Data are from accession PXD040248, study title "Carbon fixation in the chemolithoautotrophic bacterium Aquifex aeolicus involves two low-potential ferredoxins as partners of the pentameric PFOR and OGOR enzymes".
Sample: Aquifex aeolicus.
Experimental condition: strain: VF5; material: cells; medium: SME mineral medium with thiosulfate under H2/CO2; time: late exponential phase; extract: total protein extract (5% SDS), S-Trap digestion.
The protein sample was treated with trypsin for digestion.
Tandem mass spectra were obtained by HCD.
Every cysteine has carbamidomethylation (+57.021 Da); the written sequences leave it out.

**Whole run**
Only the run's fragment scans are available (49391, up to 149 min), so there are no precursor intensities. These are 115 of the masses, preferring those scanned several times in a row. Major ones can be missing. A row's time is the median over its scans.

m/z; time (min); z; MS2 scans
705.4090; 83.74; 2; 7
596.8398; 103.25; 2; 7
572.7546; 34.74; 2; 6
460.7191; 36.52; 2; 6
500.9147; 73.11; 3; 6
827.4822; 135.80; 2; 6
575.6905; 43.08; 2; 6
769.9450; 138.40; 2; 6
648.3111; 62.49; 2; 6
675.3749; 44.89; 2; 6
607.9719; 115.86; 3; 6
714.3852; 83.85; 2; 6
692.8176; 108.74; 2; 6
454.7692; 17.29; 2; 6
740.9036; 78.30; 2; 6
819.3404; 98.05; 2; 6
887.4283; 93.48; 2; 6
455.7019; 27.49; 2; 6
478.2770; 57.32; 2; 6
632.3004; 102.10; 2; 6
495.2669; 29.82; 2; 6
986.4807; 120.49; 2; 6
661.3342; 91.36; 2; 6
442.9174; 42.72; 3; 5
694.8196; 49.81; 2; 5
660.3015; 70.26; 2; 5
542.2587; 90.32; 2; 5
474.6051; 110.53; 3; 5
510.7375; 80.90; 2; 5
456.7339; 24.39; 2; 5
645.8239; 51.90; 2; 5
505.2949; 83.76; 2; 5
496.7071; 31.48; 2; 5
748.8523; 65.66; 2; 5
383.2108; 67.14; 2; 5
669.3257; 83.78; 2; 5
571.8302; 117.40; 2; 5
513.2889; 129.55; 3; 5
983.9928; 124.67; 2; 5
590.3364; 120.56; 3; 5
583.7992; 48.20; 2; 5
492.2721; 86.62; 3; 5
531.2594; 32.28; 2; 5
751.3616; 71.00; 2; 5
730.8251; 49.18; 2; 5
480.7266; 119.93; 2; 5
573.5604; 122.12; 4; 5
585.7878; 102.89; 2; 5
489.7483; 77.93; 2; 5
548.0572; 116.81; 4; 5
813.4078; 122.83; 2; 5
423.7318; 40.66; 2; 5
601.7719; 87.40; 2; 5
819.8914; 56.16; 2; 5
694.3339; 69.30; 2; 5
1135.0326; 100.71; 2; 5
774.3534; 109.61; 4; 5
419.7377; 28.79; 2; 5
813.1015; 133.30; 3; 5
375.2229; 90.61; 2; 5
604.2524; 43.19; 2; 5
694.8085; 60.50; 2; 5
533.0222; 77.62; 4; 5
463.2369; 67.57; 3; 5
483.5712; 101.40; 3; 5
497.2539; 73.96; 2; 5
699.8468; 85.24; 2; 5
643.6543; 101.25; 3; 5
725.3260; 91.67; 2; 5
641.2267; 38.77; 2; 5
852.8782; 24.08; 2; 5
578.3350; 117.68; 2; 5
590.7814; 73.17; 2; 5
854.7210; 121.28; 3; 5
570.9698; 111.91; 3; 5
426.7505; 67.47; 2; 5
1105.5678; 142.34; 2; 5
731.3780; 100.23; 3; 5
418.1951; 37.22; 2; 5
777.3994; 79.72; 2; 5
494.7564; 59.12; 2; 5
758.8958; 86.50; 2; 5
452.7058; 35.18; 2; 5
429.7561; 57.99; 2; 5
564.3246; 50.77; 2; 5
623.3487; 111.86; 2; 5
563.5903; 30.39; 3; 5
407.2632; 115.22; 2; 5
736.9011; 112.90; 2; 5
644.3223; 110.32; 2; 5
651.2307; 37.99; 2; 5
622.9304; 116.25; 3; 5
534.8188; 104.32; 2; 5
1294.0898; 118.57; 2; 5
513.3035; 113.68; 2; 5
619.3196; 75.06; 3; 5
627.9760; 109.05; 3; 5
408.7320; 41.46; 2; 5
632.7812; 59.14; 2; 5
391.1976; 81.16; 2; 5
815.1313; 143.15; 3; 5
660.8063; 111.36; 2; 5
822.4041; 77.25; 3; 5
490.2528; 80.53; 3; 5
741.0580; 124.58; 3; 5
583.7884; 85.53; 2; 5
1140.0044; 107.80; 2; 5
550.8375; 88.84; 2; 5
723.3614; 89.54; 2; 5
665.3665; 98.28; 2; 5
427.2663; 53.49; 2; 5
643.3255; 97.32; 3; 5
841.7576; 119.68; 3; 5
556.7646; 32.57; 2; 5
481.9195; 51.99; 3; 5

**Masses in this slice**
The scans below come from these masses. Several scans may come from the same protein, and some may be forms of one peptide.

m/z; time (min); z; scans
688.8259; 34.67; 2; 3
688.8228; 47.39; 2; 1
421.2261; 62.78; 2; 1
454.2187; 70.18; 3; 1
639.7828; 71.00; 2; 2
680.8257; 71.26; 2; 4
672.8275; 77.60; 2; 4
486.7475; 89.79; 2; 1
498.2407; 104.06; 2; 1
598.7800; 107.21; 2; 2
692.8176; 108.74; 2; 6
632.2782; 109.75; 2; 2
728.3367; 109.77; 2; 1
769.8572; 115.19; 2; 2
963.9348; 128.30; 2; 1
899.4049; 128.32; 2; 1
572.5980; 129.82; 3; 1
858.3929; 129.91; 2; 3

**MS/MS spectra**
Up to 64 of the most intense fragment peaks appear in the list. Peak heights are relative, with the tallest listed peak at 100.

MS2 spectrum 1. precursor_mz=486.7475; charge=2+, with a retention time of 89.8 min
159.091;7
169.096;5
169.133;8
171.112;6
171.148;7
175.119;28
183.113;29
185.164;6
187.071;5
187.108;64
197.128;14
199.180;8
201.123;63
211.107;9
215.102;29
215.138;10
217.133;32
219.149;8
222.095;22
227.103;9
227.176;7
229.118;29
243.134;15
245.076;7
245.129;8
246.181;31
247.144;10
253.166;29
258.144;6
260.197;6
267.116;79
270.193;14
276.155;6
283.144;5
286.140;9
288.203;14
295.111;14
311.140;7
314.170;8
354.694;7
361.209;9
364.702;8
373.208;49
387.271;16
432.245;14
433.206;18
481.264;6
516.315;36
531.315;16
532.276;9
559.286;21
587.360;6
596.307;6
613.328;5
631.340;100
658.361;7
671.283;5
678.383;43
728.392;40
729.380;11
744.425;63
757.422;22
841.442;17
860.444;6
Proposed peptide: MYFVADVK
Posterior probability: 99%
Source protein: Ferredoxin oxidoreductase 2 subunit ForD (forD2, O67232)
Peak identities: 246.181 y2, 267.116 a2, 295.111 b2, 361.209 y3, 432.245 y4, 531.315 y5, 678.383 y6, 841.442 y7
Further peaks fit a co-eluting peptide: DVVVWPEK/2 at m/z 486.26, with 215.102 b2, 276.155 y2, 314.170 b3, 373.208 y3, 559.286 y4, 658.361 y5, 757.422 y6

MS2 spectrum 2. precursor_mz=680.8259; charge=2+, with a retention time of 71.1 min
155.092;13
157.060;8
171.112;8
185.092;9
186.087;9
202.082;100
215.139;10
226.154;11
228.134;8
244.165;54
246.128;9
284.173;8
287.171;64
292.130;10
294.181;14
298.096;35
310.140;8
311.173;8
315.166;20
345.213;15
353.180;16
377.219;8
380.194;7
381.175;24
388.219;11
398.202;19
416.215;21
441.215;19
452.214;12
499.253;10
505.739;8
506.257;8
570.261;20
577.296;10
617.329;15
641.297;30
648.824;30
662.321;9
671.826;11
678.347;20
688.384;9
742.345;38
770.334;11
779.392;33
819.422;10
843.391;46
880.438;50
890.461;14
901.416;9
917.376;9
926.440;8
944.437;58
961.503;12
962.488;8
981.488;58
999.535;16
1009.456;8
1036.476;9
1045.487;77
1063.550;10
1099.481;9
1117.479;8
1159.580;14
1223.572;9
Proposed peptide: SGGLTTTTAEM[+15.9949]FK at M+1
Posterior probability: 90%
Source protein: Succinyl-CoA ligase alpha subunit (sucD1, O67729)
Peak identities: 202.082 b3, 228.134 internal GGL, 287.171 a4, 294.181 y2, 315.166 b4, 377.219 y3-CH4SO, 388.219 a5, 398.202 b5-H2O, 416.215 b5, 441.215 y3, 499.253 b6-H2O, 570.261 y4, 577.296 y5-CH4SO, 641.297 y5, 678.347 y6-CH4SO, 742.345 y6, 779.392 y7-CH4SO, 843.391 y7, 880.438 y8-CH4SO, 944.437 y8, 981.488 y9-CH4SO, 1045.487 y9

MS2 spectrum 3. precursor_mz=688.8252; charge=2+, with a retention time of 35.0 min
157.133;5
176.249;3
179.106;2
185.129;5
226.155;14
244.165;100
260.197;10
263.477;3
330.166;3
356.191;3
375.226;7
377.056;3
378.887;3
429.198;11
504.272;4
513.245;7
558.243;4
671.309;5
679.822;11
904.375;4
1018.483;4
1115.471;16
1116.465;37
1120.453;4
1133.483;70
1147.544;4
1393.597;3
Proposed peptide: HCIEM[+15.9949]VM[+15.9949]VTPK
Posterior probability: 50%
Also possible: something else, probability 50%
Source protein: Ferredoxin oxidoreductase 2 subunit ForD (forD2, O67232), if the peptide is right
Peak identities: 226.155 y2-H2O, 244.165 y2, 558.243 b9-H2O++, 679.822 p-H2O++, 1115.471 b9-H2O, 1133.483 b9

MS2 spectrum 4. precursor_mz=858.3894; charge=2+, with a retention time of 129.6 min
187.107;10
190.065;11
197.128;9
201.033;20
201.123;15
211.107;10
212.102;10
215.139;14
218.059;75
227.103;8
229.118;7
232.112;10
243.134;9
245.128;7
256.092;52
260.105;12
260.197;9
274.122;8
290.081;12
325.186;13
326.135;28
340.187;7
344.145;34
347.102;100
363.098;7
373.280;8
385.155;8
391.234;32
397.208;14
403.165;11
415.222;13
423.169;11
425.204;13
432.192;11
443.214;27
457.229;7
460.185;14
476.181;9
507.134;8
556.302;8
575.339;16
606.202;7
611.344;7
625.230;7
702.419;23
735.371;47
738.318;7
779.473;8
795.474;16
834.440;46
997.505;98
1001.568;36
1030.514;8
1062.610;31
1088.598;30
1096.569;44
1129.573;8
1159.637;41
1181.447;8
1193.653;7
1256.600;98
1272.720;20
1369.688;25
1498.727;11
Proposed peptide: GCEICVYVCSDLLK
Posterior probability: 99%
Source protein: Ferredoxin oxidoreductase 2 subunit ForD (forD2, O67232)
Peak identities: 190.065 a2, 201.123 internal DL-CO, 215.139 internal EI-CO, 218.059 b2, 229.118 internal DL, 232.112 internal CV-CO, 243.134 internal EI, 260.105 internal CV, 260.197 y2, 274.122 internal IC, 290.081 internal CE, 347.102 b3, 363.098 internal CSD, 373.280 y3, 385.155 internal CEI-H2O, 403.165 internal CEI, 423.169 internal CVY, 432.192 a4, 460.185 b4, 476.181 internal CSDL, 575.339 y5, 735.371 y6, 834.440 y7, 997.505 y8, 1096.569 y9, 1256.600 y10, 1369.688 y11, 1498.727 y12

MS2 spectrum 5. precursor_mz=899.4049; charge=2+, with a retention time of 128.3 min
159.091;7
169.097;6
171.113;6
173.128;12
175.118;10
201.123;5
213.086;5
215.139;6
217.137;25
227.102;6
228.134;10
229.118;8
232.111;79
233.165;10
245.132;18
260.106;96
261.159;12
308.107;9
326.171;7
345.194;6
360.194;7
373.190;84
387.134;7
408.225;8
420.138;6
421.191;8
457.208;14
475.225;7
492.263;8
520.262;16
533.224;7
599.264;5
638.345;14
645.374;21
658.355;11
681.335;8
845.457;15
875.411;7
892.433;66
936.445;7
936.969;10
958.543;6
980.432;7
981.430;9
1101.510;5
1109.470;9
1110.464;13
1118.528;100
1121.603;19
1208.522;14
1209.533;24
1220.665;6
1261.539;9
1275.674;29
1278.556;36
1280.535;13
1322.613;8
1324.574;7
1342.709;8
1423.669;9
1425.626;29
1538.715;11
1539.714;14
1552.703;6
Proposed peptide: CVLFCPEPNCLNFK
Posterior probability: 90%
Source protein: Ferredoxin oxidoreductase 2 subunit ForD (forD2, O67232)
Peak identities: 227.102 internal PE, 228.134 internal LN, 232.111 a2, 233.165 internal LF-CO, 260.106 b2, 261.159 internal LF, 308.107 internal FC, 345.194 a3, 373.190 b3, 387.134 internal CPE, 408.225 y3, 421.191 internal LFC, 492.263 a4, 520.262 b4, 681.335 y5, 875.411 y7-NH3, 892.433 y7, 1101.510 y9-NH3, 1118.528 y9, 1261.539 y10-NH3, 1278.556 y10, 1425.626 y11, 1538.715 y12, 1539.714 y12 M+1

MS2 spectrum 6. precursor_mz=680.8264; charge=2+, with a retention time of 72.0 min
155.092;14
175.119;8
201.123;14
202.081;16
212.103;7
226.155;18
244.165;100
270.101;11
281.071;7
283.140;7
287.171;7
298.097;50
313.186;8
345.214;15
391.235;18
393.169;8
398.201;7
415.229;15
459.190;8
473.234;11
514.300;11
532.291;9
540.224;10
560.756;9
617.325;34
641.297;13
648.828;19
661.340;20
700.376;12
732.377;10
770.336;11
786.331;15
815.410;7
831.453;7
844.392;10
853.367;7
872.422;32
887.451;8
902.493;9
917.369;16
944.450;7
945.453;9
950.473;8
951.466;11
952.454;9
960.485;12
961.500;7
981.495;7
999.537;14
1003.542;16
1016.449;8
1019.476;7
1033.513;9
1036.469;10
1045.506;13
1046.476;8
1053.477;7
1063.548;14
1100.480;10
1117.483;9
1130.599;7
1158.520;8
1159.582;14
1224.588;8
Proposed peptide: HCIEMVM[+15.9949]VTPK
Posterior probability: 55%
Also possible: HCIEM[+15.9949]VMVTPK, probability 40%
The doubt is over which residue is modified.
Source protein: Ferredoxin oxidoreductase 2 subunit ForD (forD2, O67232)
Peak identities, taking the likeliest candidate: 226.155 y2-H2O, 244.165 y2, 270.101 a2, 298.097 b2, 345.214 y3, 393.169 b3-H2O, 459.190 b7++, 540.224 b4, 648.828 p-CH4SO++, 770.336 b6, 853.367 b7-CH4SO, 917.369 b7, 950.473 y8, 1016.449 b8, 1063.548 y9, 1117.483 b9, 1159.582 y10-CH4SO

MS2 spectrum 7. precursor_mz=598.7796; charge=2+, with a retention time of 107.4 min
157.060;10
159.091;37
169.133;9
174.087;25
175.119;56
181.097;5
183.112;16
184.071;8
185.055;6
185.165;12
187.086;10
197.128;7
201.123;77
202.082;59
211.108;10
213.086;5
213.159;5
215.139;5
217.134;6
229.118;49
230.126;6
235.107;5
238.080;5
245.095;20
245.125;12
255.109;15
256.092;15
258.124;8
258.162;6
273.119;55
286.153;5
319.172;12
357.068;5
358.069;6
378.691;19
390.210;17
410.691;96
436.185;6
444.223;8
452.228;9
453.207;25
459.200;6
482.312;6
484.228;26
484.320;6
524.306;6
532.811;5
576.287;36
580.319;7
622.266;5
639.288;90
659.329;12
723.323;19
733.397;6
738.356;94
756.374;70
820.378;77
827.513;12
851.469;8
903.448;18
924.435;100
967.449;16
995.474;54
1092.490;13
Proposed peptide: NSAWVWYDR
Posterior probability: 99%
Source protein: Ferredoxin oxidoreductase 2 subunit ForD (forD2, O67232)
Peak identities: 159.091 immonium W, 174.087 a2, 175.119 y1, 184.071 b2-H2O, 185.055 b2-NH3, 202.082 b2, 245.125 a3, 255.109 b3-H2O, 256.092 b3-NH3, 258.124 internal AW, 258.162 internal WV-CO, 273.119 b3, 286.153 internal WV, 436.185 y3-NH3, 444.223 internal SAWV, 453.207 y3, 459.200 b4, 622.266 y4-NH3, 639.288 y4, 738.356 y5, 924.435 y6, 995.474 y7

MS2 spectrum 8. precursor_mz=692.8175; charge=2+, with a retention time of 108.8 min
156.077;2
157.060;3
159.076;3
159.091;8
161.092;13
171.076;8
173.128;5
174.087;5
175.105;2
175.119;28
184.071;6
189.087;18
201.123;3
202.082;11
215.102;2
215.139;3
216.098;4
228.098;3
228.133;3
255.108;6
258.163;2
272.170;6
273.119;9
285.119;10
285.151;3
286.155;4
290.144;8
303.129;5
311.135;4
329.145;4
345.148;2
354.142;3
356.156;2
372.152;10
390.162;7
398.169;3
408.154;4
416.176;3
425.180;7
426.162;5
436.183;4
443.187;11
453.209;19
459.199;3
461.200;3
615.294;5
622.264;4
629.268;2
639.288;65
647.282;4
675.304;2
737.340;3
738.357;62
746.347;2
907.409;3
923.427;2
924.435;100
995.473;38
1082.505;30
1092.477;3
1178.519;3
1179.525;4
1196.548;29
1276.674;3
Against scan 7, the neutral mass is about 188.08 Da heavier. Shared peaks include scan 7's y1, y3, y4, y5, y6 and y7. Shifted by that mass: scan 7's b2 to 390.162 (b4 here), b3 to 461.200 (b5 here), b4 to 647.282 (b6 here).
Proposed peptide: STNSAWVWYDR
Posterior probability: 99%
Source protein: Ferredoxin oxidoreductase 2 subunit ForD (forD2, O67232)
Peak identities: 159.076 internal SA, 159.091 immonium W, 161.092 a2, 171.076 b2-H2O, 174.087 internal NS-CO, 175.119 y1, 184.071 internal NS-H2O, 189.087 b2, 202.082 internal NS, 216.098 internal TN, 273.119 y2-NH3, 285.119 b3-H2O, 286.155 internal WV, 290.144 y2, 303.129 b3, 372.152 b4-H2O, 390.162 b4, 436.183 y3-NH3, 443.187 b5-H2O, 453.209 y3, 459.199 internal NSAW, 461.200 b5, 622.264 y4-NH3, 629.268 b6-H2O, 639.288 y4, 647.282 b6, 738.357 y5, 746.347 b7, 907.409 y6-NH3, 924.435 y6, 995.473 y7, 1082.505 y8, 1179.525 y9-NH3, 1196.548 y9

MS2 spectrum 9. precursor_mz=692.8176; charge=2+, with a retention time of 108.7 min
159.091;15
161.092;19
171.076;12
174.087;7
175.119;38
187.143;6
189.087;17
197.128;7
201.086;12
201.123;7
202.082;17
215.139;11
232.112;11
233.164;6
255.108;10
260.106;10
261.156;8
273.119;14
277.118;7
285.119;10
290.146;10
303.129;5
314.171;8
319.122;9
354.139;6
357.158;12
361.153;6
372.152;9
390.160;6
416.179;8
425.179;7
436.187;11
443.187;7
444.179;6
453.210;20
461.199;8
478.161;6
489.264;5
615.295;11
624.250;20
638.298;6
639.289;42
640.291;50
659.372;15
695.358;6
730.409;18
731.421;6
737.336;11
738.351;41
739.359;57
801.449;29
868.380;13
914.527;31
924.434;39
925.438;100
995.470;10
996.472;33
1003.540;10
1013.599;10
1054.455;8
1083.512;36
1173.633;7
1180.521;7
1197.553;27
The same precursor as scan 8 and at about the same time. Shared peaks include that scan's b5, y1, y2, y3, y4, y5, y6 and y7.
Proposed peptide: STNSAWVWYDR
Posterior probability: 99%
Source protein: Ferredoxin oxidoreductase 2 subunit ForD (forD2, O67232)
Peak identities: 159.091 immonium W, 161.092 a2, 171.076 b2-H2O, 175.119 y1, 189.087 b2, 273.119 y2-NH3, 285.119 b3-H2O, 290.146 y2, 303.129 b3, 372.152 b4-H2O, 390.160 b4, 436.187 y3-NH3, 443.187 b5-H2O, 453.210 y3, 461.199 b5, 639.289 y4, 640.291 y10-H2O++, 738.351 y5, 924.434 y6, 995.470 y7

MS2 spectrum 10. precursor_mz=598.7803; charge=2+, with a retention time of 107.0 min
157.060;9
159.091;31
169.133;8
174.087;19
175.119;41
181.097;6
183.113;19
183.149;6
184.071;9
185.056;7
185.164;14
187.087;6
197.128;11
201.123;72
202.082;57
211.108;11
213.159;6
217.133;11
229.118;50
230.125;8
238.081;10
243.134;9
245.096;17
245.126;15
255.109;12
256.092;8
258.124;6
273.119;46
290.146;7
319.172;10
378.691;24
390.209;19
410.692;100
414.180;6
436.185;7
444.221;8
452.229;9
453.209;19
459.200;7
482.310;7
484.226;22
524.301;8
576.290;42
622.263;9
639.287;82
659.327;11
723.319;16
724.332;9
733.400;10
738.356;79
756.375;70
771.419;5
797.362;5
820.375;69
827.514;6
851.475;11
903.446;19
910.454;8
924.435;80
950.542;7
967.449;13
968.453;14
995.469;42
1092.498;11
The same precursor as scan 7 and at about the same time. Shared peaks include that scan's b3, b4, y1, y3, y4, y5, y6 and y7.
Proposed peptide: NSAWVWYDR
Posterior probability: 99%
Source protein: Ferredoxin oxidoreductase 2 subunit ForD (forD2, O67232)
Peak identities: 159.091 immonium W, 174.087 a2, 175.119 y1, 184.071 b2-H2O, 185.056 b2-NH3, 202.082 b2, 245.126 a3, 255.109 b3-H2O, 256.092 b3-NH3, 258.124 internal AW, 273.119 b3, 290.146 y2, 436.185 y3-NH3, 444.221 internal SAWV, 453.209 y3, 459.200 b4, 622.263 y4-NH3, 639.287 y4, 738.356 y5, 924.435 y6, 995.469 y7

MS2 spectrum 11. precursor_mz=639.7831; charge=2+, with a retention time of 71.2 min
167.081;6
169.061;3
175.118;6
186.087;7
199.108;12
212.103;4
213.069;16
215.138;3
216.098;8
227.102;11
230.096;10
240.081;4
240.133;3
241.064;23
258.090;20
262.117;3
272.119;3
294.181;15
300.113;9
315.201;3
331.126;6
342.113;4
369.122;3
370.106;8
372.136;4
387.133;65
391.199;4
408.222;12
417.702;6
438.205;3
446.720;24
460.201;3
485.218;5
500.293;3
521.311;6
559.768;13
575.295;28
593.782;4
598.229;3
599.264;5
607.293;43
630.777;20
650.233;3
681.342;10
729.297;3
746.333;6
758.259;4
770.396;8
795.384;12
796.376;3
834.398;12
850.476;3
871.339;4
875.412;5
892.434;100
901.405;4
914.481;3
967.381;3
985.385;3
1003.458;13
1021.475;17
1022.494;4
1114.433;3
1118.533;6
Compared with scan 5, this peptide measures about 519.24 Da lighter. The peaks in common include that scan's y3, y5, y7 and y9.
Proposed peptide: CPEPNCLNFK
Posterior probability: 99%
Source protein: Ferredoxin oxidoreductase 2 subunit ForD (forD2, O67232)
Peak identities: 199.108 internal PE-CO, 212.103 internal PN, 227.102 internal PE, 230.096 a2, 240.081 b2-H2O, 258.090 b2, 262.117 internal NF, 294.181 y2, 369.122 b3-H2O, 372.136 internal PNC, 387.133 b3, 391.199 y3-NH3, 408.222 y3, 438.205 y7-NH3++, 446.720 y7++, 485.218 internal PNCL, 521.311 y4, 559.768 y9++, 598.229 b5, 599.264 internal PNCLN, 630.777 p-H2O++, 681.342 y5, 746.333 internal PNCLNF, 758.259 b6, 795.384 y6, 871.339 b7, 875.412 y7-NH3, 892.434 y7, 967.381 b8-H2O, 985.385 b8, 1003.458 y8-H2O, 1021.475 y8, 1114.433 b9-H2O, 1118.533 y9

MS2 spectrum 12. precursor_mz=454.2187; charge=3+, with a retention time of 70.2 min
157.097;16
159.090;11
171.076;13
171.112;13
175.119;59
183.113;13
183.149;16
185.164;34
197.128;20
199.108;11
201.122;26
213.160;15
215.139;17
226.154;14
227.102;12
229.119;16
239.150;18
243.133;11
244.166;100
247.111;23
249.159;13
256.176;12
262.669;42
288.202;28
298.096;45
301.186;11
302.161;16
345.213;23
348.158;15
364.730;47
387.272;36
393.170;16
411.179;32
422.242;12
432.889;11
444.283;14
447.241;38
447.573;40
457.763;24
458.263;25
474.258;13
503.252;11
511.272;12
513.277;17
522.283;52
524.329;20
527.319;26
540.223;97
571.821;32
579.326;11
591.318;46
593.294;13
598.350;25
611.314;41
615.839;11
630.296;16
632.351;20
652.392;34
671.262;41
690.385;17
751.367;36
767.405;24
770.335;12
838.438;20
Proposed peptide: HCIEMVM[+15.9949]VTPK
Posterior probability: 99%
Source protein: Ferredoxin oxidoreductase 2 subunit ForD (forD2, O67232)
Peak identities: 226.154 y2-H2O, 244.166 y2, 298.096 b2, 345.213 y3, 348.158 internal M[+15.9949]VT, 393.170 b3-H2O, 411.179 b3, 432.889 p-CH4SO+++, 444.283 y4, 527.319 y5-CH4SO, 540.223 b4, 591.318 y5, 671.262 b5, 690.385 y6, 770.335 b6

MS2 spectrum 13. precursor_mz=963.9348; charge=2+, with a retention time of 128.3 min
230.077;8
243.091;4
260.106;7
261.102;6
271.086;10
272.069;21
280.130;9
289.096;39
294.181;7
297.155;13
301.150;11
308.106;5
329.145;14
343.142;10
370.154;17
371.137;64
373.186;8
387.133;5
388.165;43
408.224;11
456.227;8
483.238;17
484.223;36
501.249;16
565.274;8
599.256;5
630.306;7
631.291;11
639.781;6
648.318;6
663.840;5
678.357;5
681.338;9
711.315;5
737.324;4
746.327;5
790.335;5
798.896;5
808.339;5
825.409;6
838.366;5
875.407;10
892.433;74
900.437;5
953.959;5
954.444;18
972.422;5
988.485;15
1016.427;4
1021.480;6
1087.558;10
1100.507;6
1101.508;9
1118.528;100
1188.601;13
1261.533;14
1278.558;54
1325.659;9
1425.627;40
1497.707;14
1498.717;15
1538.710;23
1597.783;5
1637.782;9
Proposed peptide: QCVLFCPEPNCLNFK at M+1
Posterior probability: 90%
Source protein: Ferredoxin oxidoreductase 2 subunit ForD (forD2, O67232)
Peak identities: 260.106 internal CV, 261.102 a2, 271.086 b2-H2O, 272.069 b2-NH3, 289.096 b2, 294.181 y2, 308.106 internal FC, 370.154 b3-H2O, 371.137 b3-NH3, 387.133 internal CPE, 388.165 b3, 408.224 y3, 483.238 b4-H2O, 484.223 b4-NH3, 501.249 b4, 599.256 internal PNCLN, 630.306 b5-H2O, 631.291 b5-NH3, 639.781 y10++, 648.318 b5, 681.338 y5, 711.315 internal PEPNCL, 746.327 internal PNCLNF, 790.335 b6-H2O, 808.339 b6, 875.407 y7-NH3, 892.433 y7, 1016.427 b8-H2O, 1021.480 y8, 1101.508 y9-NH3, 1118.528 y9, 1261.533 y10-NH3, 1278.558 y10, 1425.627 y11, 1538.710 y12, 1637.782 y13

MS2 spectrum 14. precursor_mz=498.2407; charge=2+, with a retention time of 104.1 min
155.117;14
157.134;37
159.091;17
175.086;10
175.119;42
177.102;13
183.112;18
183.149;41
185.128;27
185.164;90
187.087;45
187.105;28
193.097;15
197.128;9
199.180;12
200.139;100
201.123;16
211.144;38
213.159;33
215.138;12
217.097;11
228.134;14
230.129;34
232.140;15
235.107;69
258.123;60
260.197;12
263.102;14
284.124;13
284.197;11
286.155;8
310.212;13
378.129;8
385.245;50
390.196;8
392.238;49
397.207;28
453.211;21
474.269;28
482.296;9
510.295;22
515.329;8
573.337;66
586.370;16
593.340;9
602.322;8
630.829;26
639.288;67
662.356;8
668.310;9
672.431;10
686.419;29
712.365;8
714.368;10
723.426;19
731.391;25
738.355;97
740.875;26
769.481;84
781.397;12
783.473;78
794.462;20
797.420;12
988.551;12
Against scan 7, the neutral mass is about 201.08 Da lighter. Shared peaks include scan 7's y1, y3, y4 and y5. Shifted by that mass: that scan's b4 to 258.123 (b2 here).
Proposed peptide: AWVWYDR
Posterior probability: 95%
Source protein: Ferredoxin oxidoreductase 2 subunit ForD (forD2, O67232)
Peak identities: 159.091 immonium W, 175.119 y1, 230.129 a2, 258.123 b2, 453.211 y3, 639.288 y4, 738.355 y5

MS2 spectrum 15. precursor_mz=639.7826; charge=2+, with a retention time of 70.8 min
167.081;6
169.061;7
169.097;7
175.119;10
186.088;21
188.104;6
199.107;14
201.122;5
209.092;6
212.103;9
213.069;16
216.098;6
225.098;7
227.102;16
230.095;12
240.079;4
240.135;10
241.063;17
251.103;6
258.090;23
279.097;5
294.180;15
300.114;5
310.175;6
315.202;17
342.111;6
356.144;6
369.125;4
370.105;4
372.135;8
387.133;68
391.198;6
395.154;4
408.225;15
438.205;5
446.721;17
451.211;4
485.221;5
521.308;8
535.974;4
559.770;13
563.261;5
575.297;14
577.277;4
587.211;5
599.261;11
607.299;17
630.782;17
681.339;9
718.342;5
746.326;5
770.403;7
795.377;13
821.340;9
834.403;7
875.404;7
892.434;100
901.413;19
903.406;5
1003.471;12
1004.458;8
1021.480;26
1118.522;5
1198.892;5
Same precursor as scan 11 and at about the same time. Shared peaks include that scan's y4, y5, y6, y7, y7++, y8, y9 and y9++.
Proposed peptide: CPEPNCLNFK
Posterior probability: 99%
Source protein: Ferredoxin oxidoreductase 2 subunit ForD (forD2, O67232)
Peak identities: 199.107 internal PE-CO, 209.092 internal PE-H2O, 212.103 internal PN, 227.102 internal PE, 230.095 a2, 240.079 b2-H2O, 258.090 b2, 294.180 y2, 369.125 b3-H2O, 372.135 internal PNC, 387.133 b3, 391.198 y3-NH3, 408.225 y3, 438.205 y7-NH3++, 446.721 y7++, 521.308 y4, 559.770 y9++, 599.261 internal PNCLN, 630.782 p-H2O++, 681.339 y5, 746.326 internal PNCLNF, 795.377 y6, 875.404 y7-NH3, 892.434 y7, 1003.471 y8-H2O, 1004.458 y8-NH3, 1021.480 y8, 1118.522 y9

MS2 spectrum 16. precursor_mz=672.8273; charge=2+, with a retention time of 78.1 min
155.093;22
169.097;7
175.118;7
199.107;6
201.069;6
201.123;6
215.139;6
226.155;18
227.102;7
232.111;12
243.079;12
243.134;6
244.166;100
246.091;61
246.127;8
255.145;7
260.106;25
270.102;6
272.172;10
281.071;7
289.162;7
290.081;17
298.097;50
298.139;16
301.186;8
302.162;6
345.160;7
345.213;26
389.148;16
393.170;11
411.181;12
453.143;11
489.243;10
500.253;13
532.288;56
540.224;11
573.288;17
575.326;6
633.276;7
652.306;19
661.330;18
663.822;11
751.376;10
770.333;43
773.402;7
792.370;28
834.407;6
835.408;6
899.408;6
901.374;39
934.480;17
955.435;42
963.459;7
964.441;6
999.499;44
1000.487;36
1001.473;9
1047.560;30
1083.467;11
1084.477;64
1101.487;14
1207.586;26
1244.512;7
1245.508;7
Relative to scan 12, this peptide measures about 15.99 Da lighter. Shared peaks include that scan's b2, b3, b4, b6, y2 and y3. Shifted by that mass: that scan's y5 to 575.326.
Proposed peptide: HCIEMVMVTPK
Posterior probability: 99%
Source protein: Ferredoxin oxidoreductase 2 subunit ForD (forD2, O67232)
Peak identities: 226.155 y2-H2O, 244.166 y2, 270.102 a2, 298.097 b2, 345.213 y3, 393.170 b3-H2O, 411.181 b3, 540.224 b4, 575.326 y5, 663.822 p-H2O++, 770.333 b6, 901.374 b7, 934.480 y8, 1047.560 y9, 1101.487 b9, 1207.586 y10
Further peaks fit a co-eluting peptide: VCEYMEPYPR/2 at m/z 672.29, with 175.118 y1, 260.106 b2, 272.172 y2, 389.148 b3, 532.288 y4, 661.330 y5, 792.370 y6, 955.435 y7, 1084.477 y8, 1244.512 y9

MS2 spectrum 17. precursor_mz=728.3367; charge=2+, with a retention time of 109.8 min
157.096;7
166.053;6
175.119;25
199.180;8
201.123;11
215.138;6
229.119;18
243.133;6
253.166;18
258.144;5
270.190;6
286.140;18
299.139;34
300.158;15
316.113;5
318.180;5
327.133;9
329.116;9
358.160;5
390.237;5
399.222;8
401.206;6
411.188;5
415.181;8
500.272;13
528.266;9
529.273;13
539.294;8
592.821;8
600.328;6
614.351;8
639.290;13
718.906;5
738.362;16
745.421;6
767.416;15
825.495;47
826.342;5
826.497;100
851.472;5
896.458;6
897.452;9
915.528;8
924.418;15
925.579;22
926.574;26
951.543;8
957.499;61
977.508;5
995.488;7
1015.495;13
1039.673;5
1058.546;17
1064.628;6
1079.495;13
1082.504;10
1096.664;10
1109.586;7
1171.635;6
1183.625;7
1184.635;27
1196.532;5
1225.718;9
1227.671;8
Against scan 9, the neutral mass is about 71.04 Da heavier. Shared peaks include that scan's y1, y4, y5, y6 and y7.
Proposed peptide: ASTNSAWVWYDR
Posterior probability: 90%
Source protein: Ferredoxin oxidoreductase 2 subunit ForD (forD2, O67232)
Peak identities: 175.119 y1, 639.290 y4, 738.362 y5, 924.418 y6, 995.488 y7, 1082.504 y8, 1196.532 y9
Further peaks fit a co-eluting peptide: VGELTPDELNTLR/2 at m/z 728.89, with 157.096 b2, 286.140 b3, 399.222 b4, 500.272 b5, 745.421 y6, 957.499 y8, 1058.546 y9, 1171.635 y10

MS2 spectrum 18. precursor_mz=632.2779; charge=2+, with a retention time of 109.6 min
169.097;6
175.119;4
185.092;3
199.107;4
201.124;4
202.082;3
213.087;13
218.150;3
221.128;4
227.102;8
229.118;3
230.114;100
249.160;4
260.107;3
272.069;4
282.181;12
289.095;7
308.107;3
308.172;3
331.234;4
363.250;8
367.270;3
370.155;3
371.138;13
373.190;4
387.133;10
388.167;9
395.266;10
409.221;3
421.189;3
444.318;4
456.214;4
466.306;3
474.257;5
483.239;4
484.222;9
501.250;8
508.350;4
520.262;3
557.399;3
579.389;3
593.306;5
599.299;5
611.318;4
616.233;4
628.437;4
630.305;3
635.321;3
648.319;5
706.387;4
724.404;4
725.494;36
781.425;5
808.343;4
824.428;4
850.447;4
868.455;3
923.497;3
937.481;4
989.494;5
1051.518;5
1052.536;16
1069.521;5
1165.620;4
Proposed peptide: QCVLFCPEPN
Posterior probability: 99%
Source protein: Ferredoxin oxidoreductase 2 subunit ForD (forD2, O67232)
Peak identities: 199.107 internal PE-CO, 213.087 y2-NH3, 227.102 internal PE, 230.114 y2, 260.107 internal CV, 272.069 b2-NH3, 289.095 b2, 308.107 internal FC, 370.155 b3-H2O, 371.138 b3-NH3, 373.190 internal CVL, 387.133 internal CPE, 388.167 b3, 421.189 internal LFC, 456.214 y4, 483.239 b4-H2O, 484.222 b4-NH3, 501.250 b4, 520.262 internal CVLF, 616.233 y5, 630.305 b5-H2O, 648.319 b5, 808.343 b6

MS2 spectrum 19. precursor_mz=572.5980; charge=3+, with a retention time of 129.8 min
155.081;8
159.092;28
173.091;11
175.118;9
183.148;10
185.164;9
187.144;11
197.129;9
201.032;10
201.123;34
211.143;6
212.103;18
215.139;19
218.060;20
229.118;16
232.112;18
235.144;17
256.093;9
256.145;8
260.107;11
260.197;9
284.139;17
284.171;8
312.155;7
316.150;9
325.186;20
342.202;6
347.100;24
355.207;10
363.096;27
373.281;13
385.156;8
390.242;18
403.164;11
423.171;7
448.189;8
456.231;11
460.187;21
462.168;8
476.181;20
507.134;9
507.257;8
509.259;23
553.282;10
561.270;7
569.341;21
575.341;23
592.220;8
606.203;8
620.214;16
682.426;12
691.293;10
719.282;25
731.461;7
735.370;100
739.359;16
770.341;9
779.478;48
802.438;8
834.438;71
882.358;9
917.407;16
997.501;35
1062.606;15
The same neutral mass as scan 4, in a different charge state and at about the same time. Shared peaks include scan 4's b3, b4, y2, y3, y5, y6, y7 and y8.
Proposed peptide: GCEICVYVCSDLLK
Posterior probability: 99%
Source protein: Ferredoxin oxidoreductase 2 subunit ForD (forD2, O67232)
Peak identities: 187.144 y3++, 218.060 b2, 260.197 y2, 316.150 internal SDL, 342.202 internal DLL, 347.100 b3, 363.096 internal CSD, 373.281 y3, 385.156 internal CEI-H2O, 403.164 internal CEI, 423.171 internal CVY, 460.187 b4, 462.168 internal VCSD, 476.181 internal CSDL, 575.341 y5, 592.220 a5, 620.214 b5, 691.293 a6, 719.282 b6, 735.370 y6, 834.438 y7, 882.358 b7, 997.501 y8
Further peaks fit a co-eluting peptide: EAPNLMPWPITIAHK/3 at m/z 573.31, with 284.171 y2, 355.207 y3, 569.341 y5, 682.426 y6, 779.478 y7, 1062.606 y9

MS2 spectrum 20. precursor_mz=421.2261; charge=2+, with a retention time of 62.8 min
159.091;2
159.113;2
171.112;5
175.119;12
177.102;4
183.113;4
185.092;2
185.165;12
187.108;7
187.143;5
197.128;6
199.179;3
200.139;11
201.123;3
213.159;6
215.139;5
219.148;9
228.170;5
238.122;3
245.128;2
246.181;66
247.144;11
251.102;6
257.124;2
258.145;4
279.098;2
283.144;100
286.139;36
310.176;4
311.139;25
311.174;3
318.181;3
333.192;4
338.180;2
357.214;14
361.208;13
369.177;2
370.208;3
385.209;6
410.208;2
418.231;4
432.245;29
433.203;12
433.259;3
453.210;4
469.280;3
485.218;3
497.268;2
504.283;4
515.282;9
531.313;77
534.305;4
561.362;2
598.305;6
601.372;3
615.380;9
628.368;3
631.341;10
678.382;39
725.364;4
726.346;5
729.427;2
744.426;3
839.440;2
Against scan 1, this peptide measures about 131.04 Da lighter. Shared peaks include scan 1's y2, y3, y4, y5 and y6.
Proposed peptide: YFVADVK
Posterior probability: 99%
Source protein: Ferredoxin oxidoreductase 2 subunit ForD (forD2, O67232)
Peak identities: 171.112 internal VA, 219.148 internal FV-CO, 228.170 y2-H2O, 246.181 y2, 247.144 internal FV, 283.144 a2, 286.139 internal VAD, 311.139 b2, 318.181 internal FVA, 361.208 y3, 385.209 internal VADV, 410.208 b3, 432.245 y4, 531.313 y5, 678.382 y6

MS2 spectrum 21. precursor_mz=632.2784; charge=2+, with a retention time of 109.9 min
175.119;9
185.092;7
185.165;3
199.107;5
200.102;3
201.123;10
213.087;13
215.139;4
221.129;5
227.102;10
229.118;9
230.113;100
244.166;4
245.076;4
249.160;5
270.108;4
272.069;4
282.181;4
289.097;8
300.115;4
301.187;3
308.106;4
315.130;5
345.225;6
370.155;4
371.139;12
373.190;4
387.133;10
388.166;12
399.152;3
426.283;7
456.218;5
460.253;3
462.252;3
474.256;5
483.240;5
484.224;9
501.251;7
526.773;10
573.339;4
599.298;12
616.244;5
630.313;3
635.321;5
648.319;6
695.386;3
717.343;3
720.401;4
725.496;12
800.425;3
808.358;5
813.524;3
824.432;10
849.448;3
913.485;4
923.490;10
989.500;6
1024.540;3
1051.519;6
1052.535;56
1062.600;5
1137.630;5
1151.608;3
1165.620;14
Same precursor as scan 18 and at about the same time. Recurring here: that scan's b2, b3, b4, b5, b6, y2, y4 and y5.
Proposed peptide: QCVLFCPEPN
Posterior probability: 99%
Source protein: Ferredoxin oxidoreductase 2 subunit ForD (forD2, O67232)
Peak identities: 213.087 y2-NH3, 230.113 y2, 272.069 b2-NH3, 289.097 b2, 370.155 b3-H2O, 371.139 b3-NH3, 373.190 internal CVL, 387.133 internal CPE, 388.166 b3, 456.218 y4, 483.240 b4-H2O, 484.224 b4-NH3, 501.251 b4, 616.244 y5, 630.313 b5-H2O, 648.319 b5, 808.358 b6

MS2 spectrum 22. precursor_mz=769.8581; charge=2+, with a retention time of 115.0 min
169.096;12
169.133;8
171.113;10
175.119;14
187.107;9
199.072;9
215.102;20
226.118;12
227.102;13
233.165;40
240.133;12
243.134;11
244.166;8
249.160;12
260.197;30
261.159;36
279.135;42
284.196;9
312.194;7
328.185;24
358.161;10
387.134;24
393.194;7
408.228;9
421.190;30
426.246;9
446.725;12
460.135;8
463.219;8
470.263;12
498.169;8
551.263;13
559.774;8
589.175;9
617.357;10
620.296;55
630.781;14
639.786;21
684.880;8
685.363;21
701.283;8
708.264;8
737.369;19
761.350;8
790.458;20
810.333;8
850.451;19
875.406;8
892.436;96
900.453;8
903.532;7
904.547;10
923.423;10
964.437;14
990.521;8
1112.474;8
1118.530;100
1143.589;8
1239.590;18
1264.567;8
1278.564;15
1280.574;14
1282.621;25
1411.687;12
Proposed peptide: LFCPEPNCLNFK
Posterior probability: 40%
Also possible: something else, probability 60%
Source protein: Ferredoxin oxidoreductase 2 subunit ForD (forD2, O67232), if the peptide is right
Peak identities: 233.165 a2, 261.159 b2, 387.134 internal CPE, 393.194 a3, 408.228 y3, 421.190 b3, 446.725 y7++, 551.263 y9-NH3++, 559.774 y9++, 630.781 y10-H2O++, 639.786 y10++, 761.350 p-NH3++, 875.406 y7-NH3, 892.436 y7, 1118.530 y9, 1278.564 y10

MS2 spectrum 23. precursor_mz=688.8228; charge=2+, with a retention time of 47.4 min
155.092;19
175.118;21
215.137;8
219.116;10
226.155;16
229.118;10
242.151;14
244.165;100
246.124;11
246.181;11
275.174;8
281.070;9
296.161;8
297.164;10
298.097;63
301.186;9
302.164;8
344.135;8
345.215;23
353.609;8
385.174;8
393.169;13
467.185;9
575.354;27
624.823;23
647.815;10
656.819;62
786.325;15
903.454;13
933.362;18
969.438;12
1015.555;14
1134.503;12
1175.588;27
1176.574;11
Compared with scan 12, this peptide measures about 16.00 Da heavier. Shared peaks include scan 12's b2, y2 and y3. Shifted by that mass: scan 12's b6 to 786.325.
Proposed peptide: HCIEM[+15.9949]VM[+15.9949]VTPK
Posterior probability: 99%
Source protein: Ferredoxin oxidoreductase 2 subunit ForD (forD2, O67232)
Peak identities: 226.155 y2-H2O, 244.165 y2, 296.161 y5++, 298.097 b2, 344.135 b5++, 345.215 y3, 393.169 b3-H2O, 467.185 b7++, 656.819 p-CH4SO++, 786.325 b6, 933.362 b7, 1015.555 y9-CH4SO

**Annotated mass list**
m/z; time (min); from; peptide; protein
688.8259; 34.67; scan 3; HCIEM[+15.9949]VM[+15.9949]VTPK (uncertain); forD2, if the peptide is right
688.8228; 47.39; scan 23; HCIEM[+15.9949]VM[+15.9949]VTPK; forD2
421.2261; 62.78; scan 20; YFVADVK; forD2
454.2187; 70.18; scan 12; HCIEMVM[+15.9949]VTPK; forD2
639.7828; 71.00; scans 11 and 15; CPEPNCLNFK; forD2
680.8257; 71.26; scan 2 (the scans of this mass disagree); SGGLTTTTAEM[+15.9949]FK at M+1; sucD1
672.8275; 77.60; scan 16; HCIEMVMVTPK; forD2
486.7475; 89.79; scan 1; MYFVADVK; forD2
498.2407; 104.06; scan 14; AWVWYDR; forD2
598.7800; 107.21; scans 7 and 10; NSAWVWYDR; forD2
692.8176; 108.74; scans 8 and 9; STNSAWVWYDR; forD2
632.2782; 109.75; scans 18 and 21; QCVLFCPEPN; forD2
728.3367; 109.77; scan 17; ASTNSAWVWYDR; forD2
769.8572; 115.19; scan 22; LFCPEPNCLNFK (only a guess); forD2, if the peptide is right
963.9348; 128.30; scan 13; QCVLFCPEPNCLNFK at M+1; forD2
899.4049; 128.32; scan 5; CVLFCPEPNCLNFK; forD2
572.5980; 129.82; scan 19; GCEICVYVCSDLLK; forD2
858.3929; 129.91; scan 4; GCEICVYVCSDLLK; forD2

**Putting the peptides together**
- Scans 1, 4, 5, 6, 7, 8, 9, 10, 11, 12, 13, 14, 15, 16, 17, 18, 19, 20, 21 and 23: 12 peptides of Ferredoxin oxidoreductase 2 subunit ForD (forD2, O67232). These scans cover residues 1-8, 19-45, 48-61 and 63-73 of its 78 residues. Scans 3 and 22 may belong here too.